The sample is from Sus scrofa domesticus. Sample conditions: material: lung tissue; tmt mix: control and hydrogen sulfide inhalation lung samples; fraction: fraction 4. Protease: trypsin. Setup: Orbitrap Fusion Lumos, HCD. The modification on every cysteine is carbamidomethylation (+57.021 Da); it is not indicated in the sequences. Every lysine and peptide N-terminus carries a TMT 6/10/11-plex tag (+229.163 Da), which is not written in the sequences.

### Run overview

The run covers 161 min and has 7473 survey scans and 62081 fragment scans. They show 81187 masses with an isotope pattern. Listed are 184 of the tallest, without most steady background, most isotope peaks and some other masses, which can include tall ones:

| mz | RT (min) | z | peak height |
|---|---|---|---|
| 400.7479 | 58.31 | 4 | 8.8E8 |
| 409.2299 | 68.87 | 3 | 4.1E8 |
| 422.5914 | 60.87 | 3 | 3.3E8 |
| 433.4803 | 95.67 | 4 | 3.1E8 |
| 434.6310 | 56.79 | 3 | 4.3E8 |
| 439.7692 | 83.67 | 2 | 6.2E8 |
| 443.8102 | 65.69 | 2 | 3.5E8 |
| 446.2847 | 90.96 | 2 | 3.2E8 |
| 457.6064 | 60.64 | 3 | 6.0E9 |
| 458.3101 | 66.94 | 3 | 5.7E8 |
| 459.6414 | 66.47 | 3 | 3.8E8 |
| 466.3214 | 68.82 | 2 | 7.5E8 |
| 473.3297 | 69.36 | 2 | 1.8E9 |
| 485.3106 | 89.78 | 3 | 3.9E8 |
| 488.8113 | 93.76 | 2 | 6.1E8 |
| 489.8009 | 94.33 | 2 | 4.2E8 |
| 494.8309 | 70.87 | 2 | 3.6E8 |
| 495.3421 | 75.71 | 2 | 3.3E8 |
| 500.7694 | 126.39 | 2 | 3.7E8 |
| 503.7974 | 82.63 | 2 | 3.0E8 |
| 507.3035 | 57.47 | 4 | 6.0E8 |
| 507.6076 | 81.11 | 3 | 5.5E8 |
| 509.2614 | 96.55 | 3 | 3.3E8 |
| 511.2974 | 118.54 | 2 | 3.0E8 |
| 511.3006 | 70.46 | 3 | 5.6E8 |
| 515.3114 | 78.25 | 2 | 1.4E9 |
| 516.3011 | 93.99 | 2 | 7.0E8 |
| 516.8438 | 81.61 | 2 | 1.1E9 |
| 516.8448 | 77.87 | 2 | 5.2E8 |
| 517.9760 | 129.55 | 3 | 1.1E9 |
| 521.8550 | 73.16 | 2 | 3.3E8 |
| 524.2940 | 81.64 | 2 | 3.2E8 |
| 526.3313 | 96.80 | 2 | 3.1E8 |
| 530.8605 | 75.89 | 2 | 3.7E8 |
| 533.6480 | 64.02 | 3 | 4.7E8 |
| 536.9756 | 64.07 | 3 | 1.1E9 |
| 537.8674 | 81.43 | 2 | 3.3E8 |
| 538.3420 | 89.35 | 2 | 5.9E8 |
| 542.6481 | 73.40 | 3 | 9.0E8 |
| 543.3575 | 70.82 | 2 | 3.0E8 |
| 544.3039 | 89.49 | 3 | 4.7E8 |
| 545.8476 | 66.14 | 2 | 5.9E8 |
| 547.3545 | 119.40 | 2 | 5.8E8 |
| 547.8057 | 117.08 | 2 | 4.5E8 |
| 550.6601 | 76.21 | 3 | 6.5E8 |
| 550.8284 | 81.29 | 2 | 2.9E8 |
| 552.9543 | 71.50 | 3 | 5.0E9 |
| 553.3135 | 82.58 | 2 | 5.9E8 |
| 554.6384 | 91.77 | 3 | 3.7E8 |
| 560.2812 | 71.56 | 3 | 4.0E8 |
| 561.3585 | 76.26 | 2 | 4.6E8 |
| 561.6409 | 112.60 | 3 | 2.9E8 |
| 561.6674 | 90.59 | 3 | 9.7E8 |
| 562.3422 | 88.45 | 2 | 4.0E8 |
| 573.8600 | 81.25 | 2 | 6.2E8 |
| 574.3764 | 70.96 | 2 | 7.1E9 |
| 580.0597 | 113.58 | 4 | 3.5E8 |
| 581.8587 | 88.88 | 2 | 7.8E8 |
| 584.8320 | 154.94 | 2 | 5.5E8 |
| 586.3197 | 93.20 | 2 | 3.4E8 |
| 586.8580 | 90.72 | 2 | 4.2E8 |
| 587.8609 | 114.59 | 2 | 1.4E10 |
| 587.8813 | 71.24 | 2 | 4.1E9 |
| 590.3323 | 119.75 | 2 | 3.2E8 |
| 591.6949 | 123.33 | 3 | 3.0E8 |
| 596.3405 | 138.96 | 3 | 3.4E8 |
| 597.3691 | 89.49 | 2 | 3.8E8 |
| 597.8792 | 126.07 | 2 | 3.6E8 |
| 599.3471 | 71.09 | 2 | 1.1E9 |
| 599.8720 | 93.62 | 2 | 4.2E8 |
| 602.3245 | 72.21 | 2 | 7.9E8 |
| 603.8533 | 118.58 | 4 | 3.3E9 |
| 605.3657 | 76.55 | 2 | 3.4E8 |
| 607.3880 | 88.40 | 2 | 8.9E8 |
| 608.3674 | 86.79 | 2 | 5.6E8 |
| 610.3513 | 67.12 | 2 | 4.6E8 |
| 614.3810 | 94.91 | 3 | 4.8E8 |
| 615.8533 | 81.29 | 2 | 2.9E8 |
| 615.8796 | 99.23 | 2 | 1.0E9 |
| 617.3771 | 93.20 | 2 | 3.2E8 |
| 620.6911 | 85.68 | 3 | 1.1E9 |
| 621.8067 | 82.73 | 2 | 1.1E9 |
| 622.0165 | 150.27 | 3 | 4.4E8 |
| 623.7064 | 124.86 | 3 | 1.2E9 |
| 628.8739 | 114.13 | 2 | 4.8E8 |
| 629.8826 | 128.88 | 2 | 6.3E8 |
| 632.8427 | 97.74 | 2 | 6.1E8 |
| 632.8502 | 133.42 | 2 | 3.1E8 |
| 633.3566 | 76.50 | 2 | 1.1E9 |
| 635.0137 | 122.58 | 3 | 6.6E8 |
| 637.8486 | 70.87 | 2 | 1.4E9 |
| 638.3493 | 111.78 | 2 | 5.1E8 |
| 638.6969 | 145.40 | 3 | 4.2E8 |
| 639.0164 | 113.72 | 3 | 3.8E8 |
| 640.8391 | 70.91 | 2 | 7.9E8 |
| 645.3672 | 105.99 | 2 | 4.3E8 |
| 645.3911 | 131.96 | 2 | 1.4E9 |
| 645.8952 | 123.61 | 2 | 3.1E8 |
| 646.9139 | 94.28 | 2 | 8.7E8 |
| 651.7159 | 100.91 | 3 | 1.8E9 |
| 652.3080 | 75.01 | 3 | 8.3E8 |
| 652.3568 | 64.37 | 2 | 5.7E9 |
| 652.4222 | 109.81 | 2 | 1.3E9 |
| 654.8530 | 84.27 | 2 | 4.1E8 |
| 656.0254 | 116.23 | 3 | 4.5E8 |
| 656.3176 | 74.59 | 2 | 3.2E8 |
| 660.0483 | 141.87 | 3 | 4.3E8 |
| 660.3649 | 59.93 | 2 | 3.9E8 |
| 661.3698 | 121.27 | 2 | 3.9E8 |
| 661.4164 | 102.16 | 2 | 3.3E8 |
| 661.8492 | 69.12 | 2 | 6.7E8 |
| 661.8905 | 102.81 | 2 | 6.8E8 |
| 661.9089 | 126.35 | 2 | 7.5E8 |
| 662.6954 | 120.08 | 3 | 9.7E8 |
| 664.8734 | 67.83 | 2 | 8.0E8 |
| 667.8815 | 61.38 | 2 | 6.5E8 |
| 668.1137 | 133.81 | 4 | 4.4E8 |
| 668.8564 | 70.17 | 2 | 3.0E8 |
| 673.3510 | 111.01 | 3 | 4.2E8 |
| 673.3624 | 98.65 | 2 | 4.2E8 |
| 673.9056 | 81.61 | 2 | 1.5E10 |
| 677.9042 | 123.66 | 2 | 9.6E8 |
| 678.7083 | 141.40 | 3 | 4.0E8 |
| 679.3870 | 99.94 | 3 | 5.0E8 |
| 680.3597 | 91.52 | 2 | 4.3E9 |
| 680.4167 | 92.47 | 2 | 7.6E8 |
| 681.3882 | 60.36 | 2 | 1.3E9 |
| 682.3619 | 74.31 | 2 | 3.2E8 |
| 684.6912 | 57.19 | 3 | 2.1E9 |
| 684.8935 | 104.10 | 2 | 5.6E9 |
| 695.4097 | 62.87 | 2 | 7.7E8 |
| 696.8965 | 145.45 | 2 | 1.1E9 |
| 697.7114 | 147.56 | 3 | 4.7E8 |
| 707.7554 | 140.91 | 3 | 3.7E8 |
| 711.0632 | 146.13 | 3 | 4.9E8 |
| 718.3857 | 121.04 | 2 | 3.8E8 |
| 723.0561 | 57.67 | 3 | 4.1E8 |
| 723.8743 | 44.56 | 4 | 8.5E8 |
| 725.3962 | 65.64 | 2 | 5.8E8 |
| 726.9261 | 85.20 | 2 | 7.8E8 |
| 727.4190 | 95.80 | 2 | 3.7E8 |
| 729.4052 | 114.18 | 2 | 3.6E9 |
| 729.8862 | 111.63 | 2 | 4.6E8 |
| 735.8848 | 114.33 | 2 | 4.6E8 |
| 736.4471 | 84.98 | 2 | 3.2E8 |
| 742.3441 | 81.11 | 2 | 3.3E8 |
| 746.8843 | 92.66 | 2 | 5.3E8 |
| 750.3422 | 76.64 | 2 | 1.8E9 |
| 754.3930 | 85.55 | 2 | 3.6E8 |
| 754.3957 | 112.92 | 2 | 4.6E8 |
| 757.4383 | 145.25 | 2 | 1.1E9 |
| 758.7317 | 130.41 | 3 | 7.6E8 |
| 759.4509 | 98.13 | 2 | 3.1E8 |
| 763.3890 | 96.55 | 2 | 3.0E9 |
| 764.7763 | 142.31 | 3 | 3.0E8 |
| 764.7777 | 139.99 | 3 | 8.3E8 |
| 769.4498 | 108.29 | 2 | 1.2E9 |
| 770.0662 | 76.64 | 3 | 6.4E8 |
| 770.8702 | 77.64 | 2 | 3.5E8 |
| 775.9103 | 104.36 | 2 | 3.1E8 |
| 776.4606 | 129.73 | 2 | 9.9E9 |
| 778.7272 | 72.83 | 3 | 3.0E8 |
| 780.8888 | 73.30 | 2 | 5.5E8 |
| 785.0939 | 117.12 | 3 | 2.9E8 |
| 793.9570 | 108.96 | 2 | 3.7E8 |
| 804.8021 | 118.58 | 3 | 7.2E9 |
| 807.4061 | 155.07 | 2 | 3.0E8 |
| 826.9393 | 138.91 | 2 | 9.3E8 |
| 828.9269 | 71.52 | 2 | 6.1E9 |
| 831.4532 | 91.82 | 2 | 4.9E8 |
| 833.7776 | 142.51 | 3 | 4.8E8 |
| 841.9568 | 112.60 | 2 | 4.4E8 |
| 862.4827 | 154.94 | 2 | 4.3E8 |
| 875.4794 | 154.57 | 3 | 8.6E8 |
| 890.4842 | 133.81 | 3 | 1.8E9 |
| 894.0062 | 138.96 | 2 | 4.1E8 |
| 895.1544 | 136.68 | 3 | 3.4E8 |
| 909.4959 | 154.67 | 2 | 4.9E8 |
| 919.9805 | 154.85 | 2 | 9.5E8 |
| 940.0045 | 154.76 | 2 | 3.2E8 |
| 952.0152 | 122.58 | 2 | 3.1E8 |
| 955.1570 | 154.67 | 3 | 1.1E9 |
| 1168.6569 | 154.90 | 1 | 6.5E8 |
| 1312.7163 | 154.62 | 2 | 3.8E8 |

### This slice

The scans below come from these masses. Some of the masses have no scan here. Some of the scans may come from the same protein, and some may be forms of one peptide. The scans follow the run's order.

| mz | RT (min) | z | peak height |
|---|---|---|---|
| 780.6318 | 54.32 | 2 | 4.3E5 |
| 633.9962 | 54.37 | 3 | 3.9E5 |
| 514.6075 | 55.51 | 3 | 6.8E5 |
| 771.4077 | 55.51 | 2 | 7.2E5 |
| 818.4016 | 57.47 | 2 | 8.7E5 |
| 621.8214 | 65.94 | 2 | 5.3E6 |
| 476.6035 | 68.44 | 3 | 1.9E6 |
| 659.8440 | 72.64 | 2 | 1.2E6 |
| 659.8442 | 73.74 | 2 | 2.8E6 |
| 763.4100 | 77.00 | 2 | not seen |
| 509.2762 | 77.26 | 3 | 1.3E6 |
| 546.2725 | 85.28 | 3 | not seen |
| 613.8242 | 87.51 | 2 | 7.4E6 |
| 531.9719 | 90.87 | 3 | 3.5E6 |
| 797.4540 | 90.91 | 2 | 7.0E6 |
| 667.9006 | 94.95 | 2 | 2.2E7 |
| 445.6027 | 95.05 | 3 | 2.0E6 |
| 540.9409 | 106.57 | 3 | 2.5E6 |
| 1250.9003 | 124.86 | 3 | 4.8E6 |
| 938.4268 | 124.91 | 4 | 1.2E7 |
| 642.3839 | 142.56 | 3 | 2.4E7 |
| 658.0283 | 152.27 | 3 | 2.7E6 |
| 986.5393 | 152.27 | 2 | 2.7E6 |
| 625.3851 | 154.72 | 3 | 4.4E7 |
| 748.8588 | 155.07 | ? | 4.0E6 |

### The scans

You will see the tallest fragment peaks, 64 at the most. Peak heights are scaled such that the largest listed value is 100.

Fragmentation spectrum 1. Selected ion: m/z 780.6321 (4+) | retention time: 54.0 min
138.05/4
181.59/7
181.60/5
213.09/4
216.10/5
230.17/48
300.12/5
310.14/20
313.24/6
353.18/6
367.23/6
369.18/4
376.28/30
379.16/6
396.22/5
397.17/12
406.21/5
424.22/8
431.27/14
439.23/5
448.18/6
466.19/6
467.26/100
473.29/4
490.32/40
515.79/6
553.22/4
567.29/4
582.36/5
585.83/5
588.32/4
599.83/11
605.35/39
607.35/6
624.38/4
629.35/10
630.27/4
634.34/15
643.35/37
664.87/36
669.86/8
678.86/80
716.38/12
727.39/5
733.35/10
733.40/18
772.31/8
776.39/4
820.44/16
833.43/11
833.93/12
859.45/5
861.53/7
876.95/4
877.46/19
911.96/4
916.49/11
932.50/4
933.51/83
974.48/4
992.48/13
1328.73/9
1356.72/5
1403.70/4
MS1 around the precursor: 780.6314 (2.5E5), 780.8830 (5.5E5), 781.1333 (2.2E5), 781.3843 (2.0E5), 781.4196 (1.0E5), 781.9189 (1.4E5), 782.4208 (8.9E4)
Fragment ions:
b6(2+)	467.26
b6	933.51
b11(2+)	678.86
tag ion	230.17
y2	490.32
y3	605.35
b10(2+)	643.35
y1	376.28
PPD internal	310.14
y6	877.46
y4	733.40
y5	820.44
b10-H2O(2+)	634.34
y7	992.48
b14(2+) iso1	833.93
PPDS internal	397.17
y4-NH3	716.38
b6-NH3	916.49
b14(2+)	833.43
b9(2+)	599.83
a11	1328.73
PPASA internal	424.22
b11-H2O(2+)	669.86
b3-NH3	607.35
b7(2+)	515.79
PPAS internal	353.18
b1	367.23
y6(2+)	439.23
PDS internal	300.12
b12(2+)	727.39
b11	1356.72
SQ internal	216.10
y6-H2O	859.45
b3	624.38
y2-NH3	473.29
PD internal	213.09
y7-H2O	974.48
b15(2+)	876.95
y3-NH3	588.32
Top hit: HTRPPDPPASAPPDSSSSNN[+0.9840]GSQDNK, 0.90
Protein: Thyroid hormone receptor interactor 10 (TRIP10, A0A8D1V388)

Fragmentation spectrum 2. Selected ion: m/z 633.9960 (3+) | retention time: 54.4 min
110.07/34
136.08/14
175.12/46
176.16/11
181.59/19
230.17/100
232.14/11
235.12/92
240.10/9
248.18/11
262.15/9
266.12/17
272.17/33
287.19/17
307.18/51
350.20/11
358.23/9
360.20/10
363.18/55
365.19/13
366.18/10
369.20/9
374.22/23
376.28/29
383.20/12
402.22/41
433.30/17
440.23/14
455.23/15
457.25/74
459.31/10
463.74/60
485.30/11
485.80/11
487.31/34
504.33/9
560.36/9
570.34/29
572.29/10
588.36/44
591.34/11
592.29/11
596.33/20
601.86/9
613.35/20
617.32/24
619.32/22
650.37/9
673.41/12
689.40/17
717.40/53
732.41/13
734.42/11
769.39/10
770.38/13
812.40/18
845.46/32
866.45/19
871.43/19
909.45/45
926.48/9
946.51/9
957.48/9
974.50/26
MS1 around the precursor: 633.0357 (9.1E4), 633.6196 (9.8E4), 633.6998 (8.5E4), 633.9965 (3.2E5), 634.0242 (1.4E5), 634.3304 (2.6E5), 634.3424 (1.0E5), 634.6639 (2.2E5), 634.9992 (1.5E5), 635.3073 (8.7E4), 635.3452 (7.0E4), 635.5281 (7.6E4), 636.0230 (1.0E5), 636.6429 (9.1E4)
Fragment ions:
tag ion	230.17
y5	457.25
y9(2+)	463.74
b5	717.40
y6(2+)	307.18
y1	175.12
y9-NH3	909.45
b4	588.36
b3	487.31
b6	845.46
b4-H2O	570.34
b7	974.50
b2	374.22
y6-NH3	596.33
y6	613.35
y8-NH3	812.40
b1	287.19
a5	689.40
y9-NH3(2+)	455.23
y5-NH3	440.23
y11(2+)	592.29
y2	232.14
y4	360.20
a3	459.31
y9	926.48
a4	560.36
b7-NH3	957.48
a7	946.51
Top hit: GSLTEQEPTDRPGAGR, 0.99
Protein: Protein phosphatase 1 regulatory subunit (PPP1R12B, A0A8W4FBB2)

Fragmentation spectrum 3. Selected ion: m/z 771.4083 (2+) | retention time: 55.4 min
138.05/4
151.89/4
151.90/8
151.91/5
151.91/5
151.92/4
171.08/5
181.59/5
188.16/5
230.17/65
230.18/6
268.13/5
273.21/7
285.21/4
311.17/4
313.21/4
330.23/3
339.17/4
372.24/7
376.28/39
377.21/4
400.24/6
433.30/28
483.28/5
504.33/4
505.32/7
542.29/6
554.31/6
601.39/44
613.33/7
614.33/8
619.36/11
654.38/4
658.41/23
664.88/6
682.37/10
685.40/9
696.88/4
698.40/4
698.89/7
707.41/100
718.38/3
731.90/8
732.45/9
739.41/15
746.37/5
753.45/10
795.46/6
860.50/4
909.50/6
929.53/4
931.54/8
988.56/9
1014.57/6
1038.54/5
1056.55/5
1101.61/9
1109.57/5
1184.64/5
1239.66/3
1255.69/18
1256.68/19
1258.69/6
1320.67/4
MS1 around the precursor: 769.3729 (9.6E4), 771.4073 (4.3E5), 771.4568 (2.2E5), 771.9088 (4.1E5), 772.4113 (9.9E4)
Fragment ions:
tag ion	230.17
y1	376.28
parent-CH4SO(2+)	739.41
y3	619.36
y4	732.45
y8-CH4SO	1101.61
y6	931.54
y2	505.32
y7-CH4SO	1014.57
b2-CH4SO	400.24
b5-CH4SO	746.37
y5	860.50
b1	377.21
Top hit: M[+15.9949]SM[+15.9949]AQLNEK, 0.90
Protein: ATP-dependent RNA helicase A (DHX9, A0A8D1SV51)

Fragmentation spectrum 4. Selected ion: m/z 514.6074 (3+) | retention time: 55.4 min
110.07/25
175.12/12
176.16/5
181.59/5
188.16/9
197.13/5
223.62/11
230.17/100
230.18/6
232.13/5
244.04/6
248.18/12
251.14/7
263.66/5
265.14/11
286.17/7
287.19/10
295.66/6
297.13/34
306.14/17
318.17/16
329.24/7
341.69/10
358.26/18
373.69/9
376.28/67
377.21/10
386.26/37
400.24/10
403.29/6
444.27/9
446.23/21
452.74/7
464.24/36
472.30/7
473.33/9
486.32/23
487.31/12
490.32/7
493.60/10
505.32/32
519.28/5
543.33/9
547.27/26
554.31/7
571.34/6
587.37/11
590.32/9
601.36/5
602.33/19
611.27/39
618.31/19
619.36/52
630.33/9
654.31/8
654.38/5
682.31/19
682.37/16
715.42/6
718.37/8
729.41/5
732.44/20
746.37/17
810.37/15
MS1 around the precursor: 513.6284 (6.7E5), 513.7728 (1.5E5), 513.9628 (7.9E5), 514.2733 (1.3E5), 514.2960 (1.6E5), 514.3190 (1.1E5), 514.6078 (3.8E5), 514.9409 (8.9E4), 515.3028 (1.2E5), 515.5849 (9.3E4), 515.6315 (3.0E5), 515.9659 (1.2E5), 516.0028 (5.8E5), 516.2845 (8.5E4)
The same neutral mass as scan 3, in a different charge state and at about the same time. Shared peaks include that scan's b1, y1, y2, y3 and y4.
Fragment ions:
tag ion	230.17
y1	376.28
y3	619.36
b3	611.27
b2	464.24
y2	505.32
b3-CH4SO	547.27
b2-H2O	446.23
y4	732.44
b4-CH4SO	618.31
b4	682.31
y3-NH3	602.33
y1-H2O	358.26
b5-CH4SO	746.37
b5	810.37
y2-H2O	487.31
b1	377.21
b2-CH4SO	400.24
a4	654.31
y4-NH3	715.42
y3-H2O	601.36
Top hit: M[+15.9949]SM[+15.9949]AQLNEK, 0.99
Protein: ATP-dependent RNA helicase A (DHX9, A0A8D1SV51)

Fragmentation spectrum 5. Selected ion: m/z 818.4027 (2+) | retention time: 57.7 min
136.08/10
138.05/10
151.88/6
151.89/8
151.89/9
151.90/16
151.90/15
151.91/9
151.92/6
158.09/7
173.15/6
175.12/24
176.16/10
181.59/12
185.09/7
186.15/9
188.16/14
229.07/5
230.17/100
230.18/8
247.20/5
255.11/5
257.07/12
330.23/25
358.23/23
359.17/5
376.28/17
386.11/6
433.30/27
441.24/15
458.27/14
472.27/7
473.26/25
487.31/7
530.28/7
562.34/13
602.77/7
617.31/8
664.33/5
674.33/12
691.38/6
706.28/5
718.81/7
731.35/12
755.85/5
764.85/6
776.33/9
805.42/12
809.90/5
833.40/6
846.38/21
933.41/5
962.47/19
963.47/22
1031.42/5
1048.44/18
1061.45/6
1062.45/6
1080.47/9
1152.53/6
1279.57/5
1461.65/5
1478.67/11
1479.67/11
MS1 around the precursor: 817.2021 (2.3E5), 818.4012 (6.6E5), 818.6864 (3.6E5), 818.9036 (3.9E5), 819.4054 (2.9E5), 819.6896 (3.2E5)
Fragment ions:
tag ion	230.17
a1	330.23
y1	175.12
b1	358.23
y9 iso1	963.47
y9	962.47
y4-NH3	441.24
y4	458.27
b4	674.33
b5	731.35
y1-NH3	158.09
b2	472.27
b8-H2O iso1	1062.45
b8-H2O	1061.45
Top hit: QNSDGTCSVPSVR, 0.99
Protein: Leucyl-cystinyl aminopeptidase (LNPEP, A0A0B8RTI6)

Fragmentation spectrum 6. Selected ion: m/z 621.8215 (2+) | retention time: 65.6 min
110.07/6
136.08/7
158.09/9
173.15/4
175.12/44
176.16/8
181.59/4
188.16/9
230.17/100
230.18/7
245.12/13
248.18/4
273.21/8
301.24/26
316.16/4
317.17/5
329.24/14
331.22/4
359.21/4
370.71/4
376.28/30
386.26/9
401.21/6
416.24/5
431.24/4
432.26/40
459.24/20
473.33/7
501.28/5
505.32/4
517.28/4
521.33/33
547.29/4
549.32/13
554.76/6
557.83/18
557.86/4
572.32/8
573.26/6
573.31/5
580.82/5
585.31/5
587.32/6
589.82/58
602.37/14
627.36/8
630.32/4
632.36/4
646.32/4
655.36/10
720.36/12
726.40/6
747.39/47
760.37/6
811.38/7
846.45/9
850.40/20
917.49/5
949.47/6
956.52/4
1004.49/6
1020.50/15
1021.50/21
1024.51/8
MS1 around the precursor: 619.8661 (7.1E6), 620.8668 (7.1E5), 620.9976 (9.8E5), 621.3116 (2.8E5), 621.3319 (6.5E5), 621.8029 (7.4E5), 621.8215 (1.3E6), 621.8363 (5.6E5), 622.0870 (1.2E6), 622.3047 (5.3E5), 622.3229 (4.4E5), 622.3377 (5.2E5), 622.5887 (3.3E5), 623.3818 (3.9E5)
Fragment ions:
tag ion	230.17
parent-CH4SO(2+)	589.82
b5-CH4SO	747.39
y1	175.12
y4	432.26
a3	521.33
a1	301.24
y8-CH4SO	850.40
b1	329.24
y2-NH3	245.12
b3	549.32
y1-NH3	158.09
b2	386.26
b6-CH4SO	846.45
Imm-Y	136.08
b5	811.38
b7-CH4SO	917.49
y5	547.29
b4-CH4SO	632.36
y3-NH3	316.16
y6-CH4SO	630.32
Top hit: VGYM[+15.9949]DVASR, 0.99
Protein: Leucyl-cystinyl aminopeptidase (LNPEP, A0A0B8RTI6)

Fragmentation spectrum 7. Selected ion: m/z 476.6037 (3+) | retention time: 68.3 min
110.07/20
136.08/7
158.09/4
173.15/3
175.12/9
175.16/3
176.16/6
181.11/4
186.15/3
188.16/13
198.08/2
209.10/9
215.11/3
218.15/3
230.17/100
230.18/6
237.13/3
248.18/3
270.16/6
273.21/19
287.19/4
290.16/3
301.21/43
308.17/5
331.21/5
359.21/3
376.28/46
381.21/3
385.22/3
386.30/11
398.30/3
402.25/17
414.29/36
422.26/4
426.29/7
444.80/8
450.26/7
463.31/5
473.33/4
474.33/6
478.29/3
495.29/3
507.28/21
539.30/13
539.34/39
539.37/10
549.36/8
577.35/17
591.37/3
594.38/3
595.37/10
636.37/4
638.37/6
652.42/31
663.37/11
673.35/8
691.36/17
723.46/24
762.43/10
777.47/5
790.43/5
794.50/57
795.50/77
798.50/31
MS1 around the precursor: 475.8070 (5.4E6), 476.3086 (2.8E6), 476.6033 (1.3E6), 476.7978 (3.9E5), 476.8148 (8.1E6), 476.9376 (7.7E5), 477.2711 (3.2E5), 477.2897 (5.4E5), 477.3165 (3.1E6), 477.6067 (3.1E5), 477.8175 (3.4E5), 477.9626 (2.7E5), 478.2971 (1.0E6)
Fragment ions:
tag ion	230.17
b3	507.28
Imm-H	110.07
y4	402.25
b5	691.36
y5	539.30
a5	663.37
a6	762.43
y1	175.12
b5-H2O	673.35
b2	450.26
Imm-Y	136.08
y6	638.37
y5(2+)	270.16
b6	790.43
y3	331.21
y1-NH3	158.09
a2	422.26
b1	287.19
y2-NH3	215.11
y4-NH3	385.22
Top hit: GYGPSVVHAVGR, 0.99
Protein: Phosphatidylinositol 3,4,5-trisphosphate-dependent Rac exchanger 2 protein (PREX2, A0A4X1US90)

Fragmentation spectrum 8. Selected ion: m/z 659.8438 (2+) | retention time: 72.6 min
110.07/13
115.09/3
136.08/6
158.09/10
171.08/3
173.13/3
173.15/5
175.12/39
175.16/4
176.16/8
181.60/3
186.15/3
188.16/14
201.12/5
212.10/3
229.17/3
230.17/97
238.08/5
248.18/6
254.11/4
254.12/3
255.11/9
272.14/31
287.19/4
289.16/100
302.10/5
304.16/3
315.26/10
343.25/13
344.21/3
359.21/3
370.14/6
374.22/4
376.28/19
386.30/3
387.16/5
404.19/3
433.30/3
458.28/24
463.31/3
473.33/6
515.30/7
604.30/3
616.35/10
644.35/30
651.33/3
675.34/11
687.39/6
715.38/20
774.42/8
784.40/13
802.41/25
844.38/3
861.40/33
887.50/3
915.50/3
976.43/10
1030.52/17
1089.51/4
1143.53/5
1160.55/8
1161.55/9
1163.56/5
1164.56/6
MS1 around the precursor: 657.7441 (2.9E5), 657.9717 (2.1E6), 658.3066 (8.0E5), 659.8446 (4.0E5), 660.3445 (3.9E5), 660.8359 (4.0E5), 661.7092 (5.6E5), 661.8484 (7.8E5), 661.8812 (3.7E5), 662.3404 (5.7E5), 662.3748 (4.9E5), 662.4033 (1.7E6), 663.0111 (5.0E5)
Fragment ions:
y2	289.16
tag ion	230.17
y1	175.12
y2-NH3	272.14
b5	802.41
b7	1030.52
b5-H2O	784.40
y1-NH3	158.09
a5	774.42
y3-NH3	387.16
parent-NH3(2+)	651.33
b1	359.21
b6	915.50
a6	887.50
y3	404.19
Top hit: ESQDLLDNR, 0.65; or none of these, 0.35
Protein: Collagen alpha-2(XI) chain (COL11A2, A5D9L2), if the peptide is right

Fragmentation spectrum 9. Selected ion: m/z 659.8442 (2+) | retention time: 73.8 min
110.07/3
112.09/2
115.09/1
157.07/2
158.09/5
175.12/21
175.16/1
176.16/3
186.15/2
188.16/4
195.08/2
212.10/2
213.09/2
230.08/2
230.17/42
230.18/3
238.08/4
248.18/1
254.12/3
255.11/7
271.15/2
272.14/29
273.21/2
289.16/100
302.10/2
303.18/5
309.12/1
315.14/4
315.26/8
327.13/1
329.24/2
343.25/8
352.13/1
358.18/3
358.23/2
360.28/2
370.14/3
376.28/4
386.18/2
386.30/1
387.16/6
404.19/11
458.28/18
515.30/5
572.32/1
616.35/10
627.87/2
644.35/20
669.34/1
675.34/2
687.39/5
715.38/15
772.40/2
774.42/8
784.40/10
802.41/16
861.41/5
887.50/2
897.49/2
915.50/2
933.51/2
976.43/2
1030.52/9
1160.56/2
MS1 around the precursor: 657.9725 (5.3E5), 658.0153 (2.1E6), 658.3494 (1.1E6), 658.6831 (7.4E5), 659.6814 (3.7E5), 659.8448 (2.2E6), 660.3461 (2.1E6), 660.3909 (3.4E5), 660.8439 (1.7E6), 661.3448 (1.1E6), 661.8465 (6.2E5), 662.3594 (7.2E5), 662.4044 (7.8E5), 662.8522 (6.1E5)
Fragment ions:
y2	289.16
tag ion	230.17
y2-NH3	272.14
y1	175.12
b5	802.41
y3	404.19
b5-H2O	784.40
b7	1030.52
a5	774.42
y3-NH3	387.16
y1-NH3	158.09
a6	887.50
y2-H2O	271.15
y3-H2O	386.18
b6	915.50
DN internal	230.08
b6-H2O	897.49
Imm-R-NH3	112.09
Top hit: ESQDLLDNR, 0.60; or none of these, 0.40
Protein: Collagen alpha-2(XI) chain (COL11A2, A5D9L2), if the peptide is right

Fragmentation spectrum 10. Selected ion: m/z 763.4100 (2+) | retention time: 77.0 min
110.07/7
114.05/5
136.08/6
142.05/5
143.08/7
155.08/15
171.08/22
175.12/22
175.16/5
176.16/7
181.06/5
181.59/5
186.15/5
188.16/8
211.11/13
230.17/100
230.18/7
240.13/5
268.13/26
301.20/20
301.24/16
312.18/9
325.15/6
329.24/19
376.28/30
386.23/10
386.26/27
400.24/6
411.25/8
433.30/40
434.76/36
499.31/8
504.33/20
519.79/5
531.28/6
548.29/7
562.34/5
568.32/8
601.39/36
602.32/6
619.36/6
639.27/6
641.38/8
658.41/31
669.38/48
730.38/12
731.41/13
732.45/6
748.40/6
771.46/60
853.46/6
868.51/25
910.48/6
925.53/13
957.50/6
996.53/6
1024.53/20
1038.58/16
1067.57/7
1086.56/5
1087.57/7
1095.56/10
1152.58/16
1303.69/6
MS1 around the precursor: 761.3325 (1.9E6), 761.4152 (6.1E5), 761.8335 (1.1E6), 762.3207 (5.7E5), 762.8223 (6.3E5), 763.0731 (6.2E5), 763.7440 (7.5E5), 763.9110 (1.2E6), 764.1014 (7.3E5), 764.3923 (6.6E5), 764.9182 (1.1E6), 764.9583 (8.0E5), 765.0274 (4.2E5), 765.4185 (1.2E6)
Against scan 4, this peptide measures about 15.99 Da lighter. Shared peaks include scan 4's y1, y3 and y4.
Fragment ions:
tag ion	230.17
y1	376.28
parent-CH4SO(2+)	731.41
b5-CH4SO	730.38
b4-CH4SO	602.32
b3-CH4SO	531.28
y3	619.36
b7-CH4SO	957.50
y4	732.45
b2-CH4SO	400.24
Top hit: M[+15.9949]SMAQLNEK, 0.60; or MSM[+15.9949]AQLNEK, 0.25
The site of the modification is ambiguous.
Protein: ATP-dependent RNA helicase A (DHX9, A0A8D1SV51)

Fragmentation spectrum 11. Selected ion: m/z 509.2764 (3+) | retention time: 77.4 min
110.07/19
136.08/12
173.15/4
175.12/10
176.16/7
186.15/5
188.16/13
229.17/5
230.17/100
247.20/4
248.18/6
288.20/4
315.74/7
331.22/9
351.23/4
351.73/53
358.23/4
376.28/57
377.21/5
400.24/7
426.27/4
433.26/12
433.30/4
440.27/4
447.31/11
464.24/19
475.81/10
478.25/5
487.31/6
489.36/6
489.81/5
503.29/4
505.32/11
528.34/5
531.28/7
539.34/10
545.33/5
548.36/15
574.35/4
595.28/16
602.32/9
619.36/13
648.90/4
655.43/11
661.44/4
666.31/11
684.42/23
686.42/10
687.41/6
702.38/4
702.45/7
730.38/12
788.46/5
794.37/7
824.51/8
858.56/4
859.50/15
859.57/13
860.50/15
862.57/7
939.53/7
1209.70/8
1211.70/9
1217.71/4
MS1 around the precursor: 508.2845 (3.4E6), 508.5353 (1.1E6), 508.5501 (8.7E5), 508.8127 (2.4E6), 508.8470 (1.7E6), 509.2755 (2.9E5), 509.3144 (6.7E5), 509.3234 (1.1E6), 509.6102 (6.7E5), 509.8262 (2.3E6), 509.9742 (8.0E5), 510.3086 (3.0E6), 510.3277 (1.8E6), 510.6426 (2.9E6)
Against scan 4, the neutral mass is about 15.99 Da lighter. The peaks in common include that scan's b1, b2, y1, y2 and y3. Shifted by that mass: scan 4's b3 to 595.28, b4 to 666.31, b5 to 794.37.
Fragment ions:
tag ion	230.17
y1	376.28
b2	464.24
b3	595.28
y5	860.50
y3	619.36
b5-CH4SO	730.38
b4	666.31
y2	505.32
b4-CH4SO	602.32
b5	794.37
b2-CH4SO	400.24
b3-CH4SO	531.28
y2-H2O	487.31
b1	377.21
Top hit: M[+15.9949]SMAQLNEK, 0.99
Protein: ATP-dependent RNA helicase A (DHX9, A0A8D1SV51)
Likely also present: KDYITAK/3 at m/z 509.32, with y2 447.31, y3 548.36, y4 661.44, b2 702.45, y5 824.51, y6 939.53

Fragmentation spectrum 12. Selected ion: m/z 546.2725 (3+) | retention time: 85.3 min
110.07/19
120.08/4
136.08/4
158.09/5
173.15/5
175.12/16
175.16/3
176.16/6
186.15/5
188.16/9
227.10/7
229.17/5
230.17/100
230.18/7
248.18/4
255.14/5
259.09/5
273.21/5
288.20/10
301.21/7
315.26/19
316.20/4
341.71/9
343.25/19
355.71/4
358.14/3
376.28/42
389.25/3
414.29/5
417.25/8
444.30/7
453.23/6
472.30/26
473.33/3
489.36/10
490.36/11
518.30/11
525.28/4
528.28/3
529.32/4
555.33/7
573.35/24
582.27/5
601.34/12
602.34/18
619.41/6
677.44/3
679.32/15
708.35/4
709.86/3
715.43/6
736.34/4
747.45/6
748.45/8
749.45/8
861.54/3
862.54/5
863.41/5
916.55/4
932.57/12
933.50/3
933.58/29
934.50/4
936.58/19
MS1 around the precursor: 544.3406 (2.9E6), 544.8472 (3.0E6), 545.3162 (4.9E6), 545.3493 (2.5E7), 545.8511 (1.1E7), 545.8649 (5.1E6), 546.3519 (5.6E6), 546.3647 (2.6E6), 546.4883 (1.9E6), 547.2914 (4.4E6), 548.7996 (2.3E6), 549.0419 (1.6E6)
Fragment ions:
tag ion	230.17
b2	472.30
b3	573.35
b1	343.25
a1	315.26
Imm-H	110.07
y1	175.12
y5	679.32
b3-H2O	555.33
a2	444.30
y3	453.23
y1-NH3	158.09
y7-CH4SO	863.41
y4	582.27
Imm-F	120.08
b4(2+)	355.71
PEM internal	358.14
b7(2+)	528.28
Top hit: LETHM[+15.9949]TPEMFR, 0.99
Protein: ATP-dependent RNA helicase A (DHX9, A0A8D1SV51)

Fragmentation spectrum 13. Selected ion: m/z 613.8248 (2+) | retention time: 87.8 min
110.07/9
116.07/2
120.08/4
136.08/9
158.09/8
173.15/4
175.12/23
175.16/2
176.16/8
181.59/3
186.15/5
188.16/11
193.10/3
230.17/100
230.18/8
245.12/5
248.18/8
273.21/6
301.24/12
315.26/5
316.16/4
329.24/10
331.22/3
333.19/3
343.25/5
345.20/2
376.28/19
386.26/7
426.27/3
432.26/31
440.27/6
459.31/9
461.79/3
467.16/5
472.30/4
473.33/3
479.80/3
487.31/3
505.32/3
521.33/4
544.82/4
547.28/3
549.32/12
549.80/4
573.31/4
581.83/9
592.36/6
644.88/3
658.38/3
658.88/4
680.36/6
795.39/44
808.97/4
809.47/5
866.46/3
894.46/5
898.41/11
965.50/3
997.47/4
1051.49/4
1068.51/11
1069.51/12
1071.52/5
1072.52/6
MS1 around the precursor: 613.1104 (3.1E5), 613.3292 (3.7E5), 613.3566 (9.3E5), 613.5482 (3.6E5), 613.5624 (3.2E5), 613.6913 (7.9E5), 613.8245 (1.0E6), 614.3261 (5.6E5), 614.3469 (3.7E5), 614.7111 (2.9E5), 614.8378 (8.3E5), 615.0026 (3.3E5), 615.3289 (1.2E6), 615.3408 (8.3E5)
Against scan 6, the neutral mass is about 15.99 Da lighter. The peaks in common include scan 6's b1, b2, b3, y1, y4 and y5. Shifted by that mass: scan 6's b5 to 795.39.
Fragment ions:
tag ion	230.17
b5	795.39
y4	432.26
y1	175.12
b3	549.32
a1	301.24
y8	898.41
b1	329.24
Imm-Y	136.08
y1-NH3	158.09
b2	386.26
b4	680.36
y2-NH3	245.12
b6	894.46
GYMD internal	467.16
a3	521.33
y3-NH3	316.16
y5	547.28
y3	333.19
b7	965.50
a6	866.46
Top hit: VGYMDVASR, 0.99
Protein: Leucyl-cystinyl aminopeptidase (LNPEP, A0A0B8RTI6)

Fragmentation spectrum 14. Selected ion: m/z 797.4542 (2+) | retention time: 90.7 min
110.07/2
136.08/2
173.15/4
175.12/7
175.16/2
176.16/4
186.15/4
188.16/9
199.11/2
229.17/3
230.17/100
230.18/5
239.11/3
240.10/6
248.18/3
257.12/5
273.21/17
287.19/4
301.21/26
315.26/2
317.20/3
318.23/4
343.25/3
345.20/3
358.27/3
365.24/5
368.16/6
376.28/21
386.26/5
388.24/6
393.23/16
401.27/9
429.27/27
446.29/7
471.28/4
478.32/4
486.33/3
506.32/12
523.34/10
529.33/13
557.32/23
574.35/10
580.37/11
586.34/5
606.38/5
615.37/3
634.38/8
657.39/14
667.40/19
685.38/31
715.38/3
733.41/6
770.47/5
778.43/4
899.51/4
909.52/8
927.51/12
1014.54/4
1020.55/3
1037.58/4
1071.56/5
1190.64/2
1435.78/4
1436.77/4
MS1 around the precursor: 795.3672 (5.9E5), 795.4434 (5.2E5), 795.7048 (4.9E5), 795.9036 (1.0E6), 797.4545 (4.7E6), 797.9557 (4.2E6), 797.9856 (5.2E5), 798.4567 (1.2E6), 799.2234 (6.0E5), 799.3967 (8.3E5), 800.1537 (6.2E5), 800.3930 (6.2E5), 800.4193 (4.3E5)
Fragment ions:
tag ion	230.17
b4	685.38
b2	429.27
b1	301.21
b3	557.32
y1	376.28
y4	667.40
a1	273.21
a4	657.39
a3	529.33
b6	927.51
y2-NH3	506.32
y3	580.37
y2	523.34
a2	401.27
y6	909.52
QQ internal	257.12
b8	1071.56
y5-H2O	778.43
a6	899.51
b7	1014.54
y7	1037.58
y1-H2O	358.27
y7-NH3	1020.55
Top hit: AQQQLESGFK, 0.99
Protein: Thyroid hormone receptor interactor 10 (TRIP10, A0A8D1V388)

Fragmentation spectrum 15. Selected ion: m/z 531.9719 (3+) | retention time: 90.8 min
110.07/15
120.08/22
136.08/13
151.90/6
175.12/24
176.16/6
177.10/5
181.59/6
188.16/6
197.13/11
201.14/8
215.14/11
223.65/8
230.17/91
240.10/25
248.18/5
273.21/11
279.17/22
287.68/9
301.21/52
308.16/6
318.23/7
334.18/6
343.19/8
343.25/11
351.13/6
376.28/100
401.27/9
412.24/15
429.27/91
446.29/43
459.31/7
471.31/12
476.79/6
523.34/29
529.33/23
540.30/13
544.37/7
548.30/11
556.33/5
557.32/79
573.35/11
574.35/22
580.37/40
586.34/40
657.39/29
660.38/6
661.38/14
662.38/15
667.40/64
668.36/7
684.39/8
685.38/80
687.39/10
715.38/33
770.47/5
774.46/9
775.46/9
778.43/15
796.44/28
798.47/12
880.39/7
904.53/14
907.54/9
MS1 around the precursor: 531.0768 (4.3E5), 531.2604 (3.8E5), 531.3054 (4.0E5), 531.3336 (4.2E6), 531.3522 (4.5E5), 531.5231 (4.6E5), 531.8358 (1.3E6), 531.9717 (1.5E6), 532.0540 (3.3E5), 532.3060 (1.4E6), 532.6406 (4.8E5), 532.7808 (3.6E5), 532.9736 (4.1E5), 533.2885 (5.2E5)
Same neutral mass as scan 14, in a different charge state and at about the same time. Shared peaks include scan 14's b1, b2, b3, b4, y1, y2, y3 and y4.
Fragment ions:
y1	376.28
tag ion	230.17
b2	429.27
b4	685.38
b3	557.32
y4	667.40
b1	301.21
y3	580.37
a4	657.39
y2	523.34
y5	796.44
a3	529.33
Imm-F	120.08
y5-H2O	778.43
b2-NH3	412.24
b3-NH3	540.30
b5	798.47
a1	273.21
a2	401.27
b4-NH3	668.36
a5	770.47
Top hit: AQQQLESGFK, 0.99
Protein: Thyroid hormone receptor interactor 10 (TRIP10, A0A8D1V388)

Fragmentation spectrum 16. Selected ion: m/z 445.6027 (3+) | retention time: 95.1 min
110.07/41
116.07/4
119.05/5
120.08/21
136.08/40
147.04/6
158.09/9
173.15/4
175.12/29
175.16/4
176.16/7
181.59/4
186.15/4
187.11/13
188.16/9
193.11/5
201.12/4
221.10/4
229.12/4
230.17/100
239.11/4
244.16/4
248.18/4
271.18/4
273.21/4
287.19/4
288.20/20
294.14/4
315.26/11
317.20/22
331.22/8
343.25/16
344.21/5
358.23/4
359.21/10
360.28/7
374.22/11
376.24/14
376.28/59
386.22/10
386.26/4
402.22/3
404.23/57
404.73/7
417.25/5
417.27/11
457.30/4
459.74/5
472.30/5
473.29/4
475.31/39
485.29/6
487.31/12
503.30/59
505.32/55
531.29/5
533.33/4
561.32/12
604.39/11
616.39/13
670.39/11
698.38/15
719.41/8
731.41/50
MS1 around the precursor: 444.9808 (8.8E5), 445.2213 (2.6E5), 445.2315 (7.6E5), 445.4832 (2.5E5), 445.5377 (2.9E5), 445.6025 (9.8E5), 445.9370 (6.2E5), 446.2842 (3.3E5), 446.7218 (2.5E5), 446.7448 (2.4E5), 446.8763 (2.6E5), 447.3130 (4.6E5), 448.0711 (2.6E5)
Fragment ions:
tag ion	230.17
y1	376.28
b3	503.30
b2	404.23
y2	505.32
b5	731.41
a3	475.31
b1	317.20
a2	376.24
SV internal	187.11
b4	616.39
y2-H2O	487.31
y3	604.39
b2-H2O	386.22
y4	719.41
b3-H2O	485.29
LD internal	229.12
y2-H2O(2+)	244.16
LD-CO internal	201.12
Top hit: SSVLDVEK, 0.99
Protein: Protein phosphatase 1 regulatory subunit (PPP1R12B, A0A8W4FBB2)

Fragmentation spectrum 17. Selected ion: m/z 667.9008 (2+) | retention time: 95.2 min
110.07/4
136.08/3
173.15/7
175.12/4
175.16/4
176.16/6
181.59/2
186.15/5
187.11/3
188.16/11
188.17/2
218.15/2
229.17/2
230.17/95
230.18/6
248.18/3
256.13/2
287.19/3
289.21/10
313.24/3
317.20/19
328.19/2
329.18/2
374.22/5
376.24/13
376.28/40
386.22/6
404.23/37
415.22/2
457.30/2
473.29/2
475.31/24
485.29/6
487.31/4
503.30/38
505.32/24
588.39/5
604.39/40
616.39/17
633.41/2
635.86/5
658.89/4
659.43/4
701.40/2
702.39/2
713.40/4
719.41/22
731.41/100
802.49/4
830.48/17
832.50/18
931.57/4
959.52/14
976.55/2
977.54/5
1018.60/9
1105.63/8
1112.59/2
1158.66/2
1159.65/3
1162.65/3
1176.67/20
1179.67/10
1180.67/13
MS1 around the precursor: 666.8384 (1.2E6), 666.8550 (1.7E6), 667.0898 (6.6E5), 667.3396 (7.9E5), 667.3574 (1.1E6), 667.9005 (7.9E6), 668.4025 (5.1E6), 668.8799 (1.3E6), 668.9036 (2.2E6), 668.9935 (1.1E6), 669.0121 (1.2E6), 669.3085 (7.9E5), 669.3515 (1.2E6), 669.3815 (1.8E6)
Same neutral mass as scan 16, at another charge and at about the same time. Recurring here: scan 16's b2, b3, b4, b5, y1, y2, y3 and y4.
Fragment ions:
b5	731.41
tag ion	230.17
y1	376.28
y3	604.39
b3	503.30
b2	404.23
a3	475.31
y2	505.32
y4	719.41
b1	317.20
y5	832.50
b4	616.39
b6	830.48
b7	959.52
a2	376.24
a1	289.21
y7	1018.60
b3-H2O	485.29
b2-H2O	386.22
a4	588.39
y6	931.57
parent-H2O(2+)	658.89
y2-H2O	487.31
a6	802.49
b5-H2O	713.40
SV internal	187.11
VLD internal	328.19
SVLD internal	415.22
y4-H2O	701.40
y4-NH3	702.39
Top hit: SSVLDVEK, 0.99
Protein: Protein phosphatase 1 regulatory subunit (PPP1R12B, A0A8W4FBB2)

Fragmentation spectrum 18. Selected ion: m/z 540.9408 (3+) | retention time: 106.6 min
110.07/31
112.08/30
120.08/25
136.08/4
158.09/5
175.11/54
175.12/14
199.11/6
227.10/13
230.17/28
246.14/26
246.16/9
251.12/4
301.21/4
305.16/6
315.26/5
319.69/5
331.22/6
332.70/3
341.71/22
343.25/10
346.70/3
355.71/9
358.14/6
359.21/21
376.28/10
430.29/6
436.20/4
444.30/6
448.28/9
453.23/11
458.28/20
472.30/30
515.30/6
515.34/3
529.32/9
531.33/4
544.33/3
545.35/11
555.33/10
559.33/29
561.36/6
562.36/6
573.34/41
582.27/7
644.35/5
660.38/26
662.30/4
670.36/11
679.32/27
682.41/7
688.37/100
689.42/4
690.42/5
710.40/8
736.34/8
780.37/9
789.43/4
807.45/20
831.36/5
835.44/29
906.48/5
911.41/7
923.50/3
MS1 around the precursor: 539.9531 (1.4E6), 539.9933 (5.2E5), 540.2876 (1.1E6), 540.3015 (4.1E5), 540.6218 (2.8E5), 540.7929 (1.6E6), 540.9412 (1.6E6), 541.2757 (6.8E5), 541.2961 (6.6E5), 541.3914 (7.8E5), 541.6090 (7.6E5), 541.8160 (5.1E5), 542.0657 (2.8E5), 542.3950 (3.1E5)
Relative to scan 12, the neutral mass is about 16.00 Da lighter. Recurring here: that scan's b1, b2, b3, b4(2+), y1, y3, y4 and y5.
Fragment ions:
b3	573.34
Imm-H	110.07
b2	472.30
tag ion	230.17
y5	679.32
Imm-F	120.08
y1	175.12
y3	453.23
a3	545.35
b1	343.25
b3-H2O	555.33
b4(2+)	355.71
y6	780.37
b4	710.40
y7	911.41
y4	582.27
a4	682.41
a2	444.30
PEM internal	358.14
y2-NH3	305.16
y1-NH3	158.09
a1	315.26
y5-NH3	662.30
y3-NH3	436.20
b4-H2O(2+)	346.70
Top hit: LETHMTPEMFR, 0.99
Protein: ATP-dependent RNA helicase A (DHX9, A0A8D1SV51)

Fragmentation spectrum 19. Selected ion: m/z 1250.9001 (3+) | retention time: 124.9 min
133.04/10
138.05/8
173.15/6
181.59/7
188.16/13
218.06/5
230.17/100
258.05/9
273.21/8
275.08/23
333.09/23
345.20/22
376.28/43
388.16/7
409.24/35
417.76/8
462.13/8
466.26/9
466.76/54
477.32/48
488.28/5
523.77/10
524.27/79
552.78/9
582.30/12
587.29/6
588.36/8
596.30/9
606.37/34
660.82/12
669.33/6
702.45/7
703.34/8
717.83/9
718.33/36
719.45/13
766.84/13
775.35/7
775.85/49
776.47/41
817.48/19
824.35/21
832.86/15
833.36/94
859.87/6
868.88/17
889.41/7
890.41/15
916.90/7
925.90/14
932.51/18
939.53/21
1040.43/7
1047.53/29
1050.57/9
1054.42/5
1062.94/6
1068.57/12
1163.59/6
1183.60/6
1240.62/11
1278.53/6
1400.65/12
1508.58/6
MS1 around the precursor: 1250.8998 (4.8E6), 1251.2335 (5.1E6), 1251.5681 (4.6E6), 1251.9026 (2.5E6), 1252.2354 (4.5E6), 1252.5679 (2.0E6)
Fragment ions:
tag ion	230.17
b11(2+)	833.36
b5(2+)	524.27
b4(2+)	466.76
b10(2+)	775.85
y2	477.32
y1	376.28
y5	776.47
b9(2+)	718.33
b3(2+)	409.24
y3	606.37
b5	1047.53
NC internal	275.08
CGD internal	333.09
b1	345.20
y6	939.53
b11-H2O(2+)	824.35
b3	817.48
b4	932.51
b12(2+)	868.88
b13(2+)	925.90
y4	719.45
b10-H2O(2+)	766.84
y10	1400.65
b8(2+)	660.82
y7	1068.57
y9	1240.62
Imm-C(cam)	133.04
b7(2+)	596.30
b6(2+)	552.78
y7-H2O	1050.57
KDDD internal	703.34
CGDE internal	462.13
y3-H2O	588.36
CNL internal	388.16
b2	702.45
b13-H2O(2+)	916.90
b7-H2O(2+)	587.29
b12-H2O(2+)	859.87
y8	1183.60
b15(2+)	1062.94
b15-NH3(2+)	1054.42
CG internal	218.06
Top hit: DKDDDGSEDDDANCNLICGDEYGLETK, 0.99
Protein: ATP-dependent RNA helicase A (DHX9, A0A8D1SV51)

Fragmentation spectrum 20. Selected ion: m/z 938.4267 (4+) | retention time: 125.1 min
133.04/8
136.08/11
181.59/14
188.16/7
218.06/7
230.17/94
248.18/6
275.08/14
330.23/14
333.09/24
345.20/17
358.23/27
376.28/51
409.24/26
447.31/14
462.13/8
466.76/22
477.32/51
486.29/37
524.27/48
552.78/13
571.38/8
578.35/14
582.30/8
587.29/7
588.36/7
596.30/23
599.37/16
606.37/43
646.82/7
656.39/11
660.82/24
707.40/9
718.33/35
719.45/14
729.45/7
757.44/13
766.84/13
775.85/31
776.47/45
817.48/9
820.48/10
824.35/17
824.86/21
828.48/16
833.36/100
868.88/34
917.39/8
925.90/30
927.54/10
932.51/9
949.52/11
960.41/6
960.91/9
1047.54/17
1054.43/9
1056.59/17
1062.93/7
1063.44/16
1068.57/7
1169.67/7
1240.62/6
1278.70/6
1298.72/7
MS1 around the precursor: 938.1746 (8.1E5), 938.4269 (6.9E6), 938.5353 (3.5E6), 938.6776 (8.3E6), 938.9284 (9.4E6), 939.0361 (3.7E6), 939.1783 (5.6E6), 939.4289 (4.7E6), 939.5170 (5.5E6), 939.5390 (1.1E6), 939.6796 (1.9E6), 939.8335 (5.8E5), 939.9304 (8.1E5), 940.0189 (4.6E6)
Same neutral mass as scan 19, in a different charge state and at about the same time. Shared peaks include that scan's b15(2+), y1, y2, y3, y4, y5, y7 and y9.
Fragment ions:
b11(2+)	833.36
tag ion	230.17
y1	376.28
y2	477.32
b5(2+)	524.27
y5	776.47
y3	606.37
b9(2+)	718.33
b12(2+)	868.88
b10(2+)	775.85
b13(2+)	925.90
b3(2+)	409.24
b8(2+)	660.82
CGD internal	333.09
b7(2+)	596.30
b4(2+)	466.76
b11-H2O(2+) iso1	824.86
b1	345.20
b5	1047.54
b11-H2O(2+)	824.35
b15(2+) iso1	1063.44
NC internal	275.08
y4	719.45
b6(2+)	552.78
b10-H2O(2+)	766.84
Imm-Y	136.08
b3	817.48
b15-NH3(2+)	1054.43
b4	932.51
b13-NH3(2+)	917.39
Imm-C(cam)	133.04
CGDE internal	462.13
y3-H2O	588.36
CG internal	218.06
b7-H2O(2+)	587.29
b15(2+)	1062.93
y7	1068.57
y9	1240.62
Top hit: DKDDDGSEDDDANCNLICGDEYGLETK, 0.99
Protein: ATP-dependent RNA helicase A (DHX9, A0A8D1SV51)

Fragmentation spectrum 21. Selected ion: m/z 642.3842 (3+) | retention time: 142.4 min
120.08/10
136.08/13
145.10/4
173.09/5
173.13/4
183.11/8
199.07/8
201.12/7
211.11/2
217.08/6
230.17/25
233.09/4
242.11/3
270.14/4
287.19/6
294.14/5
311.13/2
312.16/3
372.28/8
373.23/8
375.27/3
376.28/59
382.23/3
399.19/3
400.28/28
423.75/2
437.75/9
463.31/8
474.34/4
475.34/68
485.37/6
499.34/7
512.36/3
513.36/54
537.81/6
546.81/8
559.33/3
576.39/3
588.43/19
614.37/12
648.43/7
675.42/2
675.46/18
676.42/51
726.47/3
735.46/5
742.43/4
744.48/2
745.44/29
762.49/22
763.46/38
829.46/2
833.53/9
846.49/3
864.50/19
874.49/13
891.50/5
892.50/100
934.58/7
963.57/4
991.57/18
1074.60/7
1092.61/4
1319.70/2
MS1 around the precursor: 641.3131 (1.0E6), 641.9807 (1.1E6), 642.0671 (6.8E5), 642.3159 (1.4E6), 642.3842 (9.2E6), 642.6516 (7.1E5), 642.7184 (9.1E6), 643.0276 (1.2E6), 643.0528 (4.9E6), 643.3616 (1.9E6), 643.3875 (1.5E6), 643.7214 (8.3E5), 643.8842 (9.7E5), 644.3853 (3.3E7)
Fragment ions:
b5	892.50
y1	376.28
tag ion	230.17
a5	864.50
b6	991.57
b5-H2O	874.49
Imm-F	120.08
b5-H2O(2+)	437.75
y6	833.53
b7(2+)	546.81
y2	463.31
b7-H2O	1074.60
y7	934.58
b7-H2O(2+)	537.81
b7	1092.61
a6	963.57
Top hit: LHHFQVTSILGSK, 0.55; or none of these, 0.45
Protein: Vitellogenin domain-containing protein (LOC102157603, F1RL14), if the peptide is right

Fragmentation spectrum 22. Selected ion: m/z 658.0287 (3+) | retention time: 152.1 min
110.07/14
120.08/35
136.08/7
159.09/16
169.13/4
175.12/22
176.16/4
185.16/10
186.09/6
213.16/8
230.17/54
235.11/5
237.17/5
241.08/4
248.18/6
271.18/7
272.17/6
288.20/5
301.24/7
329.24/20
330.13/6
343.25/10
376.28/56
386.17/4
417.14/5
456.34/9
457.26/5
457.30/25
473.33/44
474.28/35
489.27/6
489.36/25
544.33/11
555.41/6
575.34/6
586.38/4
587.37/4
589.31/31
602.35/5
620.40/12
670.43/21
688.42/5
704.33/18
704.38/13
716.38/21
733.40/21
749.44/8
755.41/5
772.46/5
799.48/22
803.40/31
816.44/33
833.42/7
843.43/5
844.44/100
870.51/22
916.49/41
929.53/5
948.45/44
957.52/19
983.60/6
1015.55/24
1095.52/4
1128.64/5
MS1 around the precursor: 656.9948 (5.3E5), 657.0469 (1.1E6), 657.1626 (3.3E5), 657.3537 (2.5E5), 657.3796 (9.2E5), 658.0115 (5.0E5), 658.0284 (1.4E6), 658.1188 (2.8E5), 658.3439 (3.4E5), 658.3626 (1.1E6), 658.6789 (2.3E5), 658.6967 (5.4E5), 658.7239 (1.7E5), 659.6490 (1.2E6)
Fragment ions:
b6	844.44
tag ion	230.17
y7	916.49
y3	474.28
a6	816.44
y4	589.31
y6	803.40
b2	457.30
y8	1015.55
y1	175.12
b5	716.38
b1	329.24
b7	957.52
y5	704.33
Imm-W	159.09
b3	544.33
IV-CO internal	185.16
IV internal	213.16
y2-NH3	271.18
a1	301.24
VDD internal	330.13
GQ internal	186.09
DDW internal	417.14
y9	1128.64
y2	288.20
y3-NH3	457.26
a7	929.53
Top hit: VQSDGQIVLVDDWIR, 0.99
Protein: ATP-dependent RNA helicase A (DHX9, A0A8D1SV51)

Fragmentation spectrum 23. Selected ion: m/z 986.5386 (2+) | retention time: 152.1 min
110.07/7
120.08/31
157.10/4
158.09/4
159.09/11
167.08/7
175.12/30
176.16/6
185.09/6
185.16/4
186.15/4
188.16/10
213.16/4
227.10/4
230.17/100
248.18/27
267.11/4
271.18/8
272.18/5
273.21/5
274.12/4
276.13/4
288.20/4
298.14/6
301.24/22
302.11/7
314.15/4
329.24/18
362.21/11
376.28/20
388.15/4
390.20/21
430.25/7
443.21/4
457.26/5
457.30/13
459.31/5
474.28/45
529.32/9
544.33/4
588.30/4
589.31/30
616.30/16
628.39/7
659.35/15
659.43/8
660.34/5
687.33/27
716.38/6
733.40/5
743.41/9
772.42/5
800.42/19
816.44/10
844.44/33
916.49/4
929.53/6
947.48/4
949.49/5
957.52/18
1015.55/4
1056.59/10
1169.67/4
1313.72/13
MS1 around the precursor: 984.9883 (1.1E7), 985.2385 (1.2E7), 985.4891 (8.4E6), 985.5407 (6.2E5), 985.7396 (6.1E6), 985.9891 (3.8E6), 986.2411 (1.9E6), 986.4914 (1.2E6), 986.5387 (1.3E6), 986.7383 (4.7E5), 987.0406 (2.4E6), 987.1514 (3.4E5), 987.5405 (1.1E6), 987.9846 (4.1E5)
The same neutral mass as scan 22, at another charge and at about the same time. The peaks in common include scan 22's b6, b7, y1, y2, y3, y4, y7 and y8.
Fragment ions:
tag ion	230.17
y3	474.28
b6	844.44
y4	589.31
y1	175.12
a1	301.24
b1	329.24
b7	957.52
b4	659.35
y11	1313.72
b2	457.30
Imm-W	159.09
a6	816.44
b8	1056.59
y2-NH3	271.18
b5	716.38
a7	929.53
y3-NH3	457.26
y1-NH3	158.09
b9	1169.67
y2	288.20
QSDG internal	388.15
y8	1015.55
b3	544.33
y7	916.49
LVDD internal	443.21
Top hit: VQSDGQIVLVDDWIR, 0.99
Protein: ATP-dependent RNA helicase A (DHX9, A0A8D1SV51)

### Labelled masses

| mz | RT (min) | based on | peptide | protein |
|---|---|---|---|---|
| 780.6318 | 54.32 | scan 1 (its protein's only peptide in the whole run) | HTRPPDPPASAPPDSSSSNN[+0.9840]GSQDNK | TRIP10 (rests on one peptide) |
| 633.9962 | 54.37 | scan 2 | GSLTEQEPTDRPGAGR | PPP1R12B |
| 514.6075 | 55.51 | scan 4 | M[+15.9949]SM[+15.9949]AQLNEK | DHX9 |
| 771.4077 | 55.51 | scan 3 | M[+15.9949]SM[+15.9949]AQLNEK | DHX9 |
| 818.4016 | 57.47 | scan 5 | QNSDGTCSVPSVR | LNPEP |
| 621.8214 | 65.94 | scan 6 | VGYM[+15.9949]DVASR | LNPEP |
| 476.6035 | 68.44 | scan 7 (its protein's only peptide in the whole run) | GYGPSVVHAVGR | PREX2 (rests on one peptide) |
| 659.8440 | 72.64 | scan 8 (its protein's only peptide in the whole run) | ESQDLLDNR (uncertain) | COL11A2, if the peptide is right (rests on one peptide) |
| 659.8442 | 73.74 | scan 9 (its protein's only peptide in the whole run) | ESQDLLDNR (uncertain) | COL11A2, if the peptide is right (rests on one peptide) |
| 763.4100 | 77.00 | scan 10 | M[+15.9949]SMAQLNEK (site uncertain) | DHX9 |
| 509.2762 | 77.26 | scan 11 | M[+15.9949]SMAQLNEK | DHX9 |
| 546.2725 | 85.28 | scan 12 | LETHM[+15.9949]TPEMFR | DHX9 |
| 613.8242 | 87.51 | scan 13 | VGYMDVASR | LNPEP |
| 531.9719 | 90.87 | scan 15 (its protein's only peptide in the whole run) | AQQQLESGFK | TRIP10 (rests on one peptide) |
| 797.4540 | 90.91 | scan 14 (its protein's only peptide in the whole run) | AQQQLESGFK | TRIP10 (rests on one peptide) |
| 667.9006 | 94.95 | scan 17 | SSVLDVEK | PPP1R12B |
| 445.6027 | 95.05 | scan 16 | SSVLDVEK | PPP1R12B |
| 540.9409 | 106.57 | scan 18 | LETHMTPEMFR | DHX9 |
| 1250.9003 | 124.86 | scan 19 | DKDDDGSEDDDANCNLICGDEYGLETK | DHX9 |
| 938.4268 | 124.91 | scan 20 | DKDDDGSEDDDANCNLICGDEYGLETK | DHX9 |
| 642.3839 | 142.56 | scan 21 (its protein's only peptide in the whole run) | LHHFQVTSILGSK (uncertain) | Vitellogenin domain-containing protein (F1RL14), if the peptide is right (rests on one peptide) |
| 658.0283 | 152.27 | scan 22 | VQSDGQIVLVDDWIR | DHX9 |
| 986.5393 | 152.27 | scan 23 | VQSDGQIVLVDDWIR | DHX9 |
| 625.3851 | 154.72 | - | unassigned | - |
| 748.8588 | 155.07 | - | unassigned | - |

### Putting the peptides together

- Scans 1, 14 and 15: 2 peptides of Thyroid hormone receptor interactor 10 (TRIP10, A0A8D1V388). These scans cover residues 123-132 and 497-522 of its 613 residues.
- Scans 2, 16 and 17: 2 peptides of Protein phosphatase 1 regulatory subunit (PPP1R12B, A0A8W4FBB2). These scans cover residues 28-43 and 960-967 of its 1014 residues.
- Scans 3, 4, 10, 11, 12, 18, 19, 20, 22 and 23: 4 peptides of ATP-dependent RNA helicase A (DHX9, A0A8D1SV51). These scans cover residues 591-626, 781-791 and 1071-1085 of its 1408 residues.
- Scans 5, 6 and 13: 2 peptides of Leucyl-cystinyl aminopeptidase (LNPEP, A0A0B8RTI6). These scans cover residues 97-109 and 783-791 of its 1026 residues.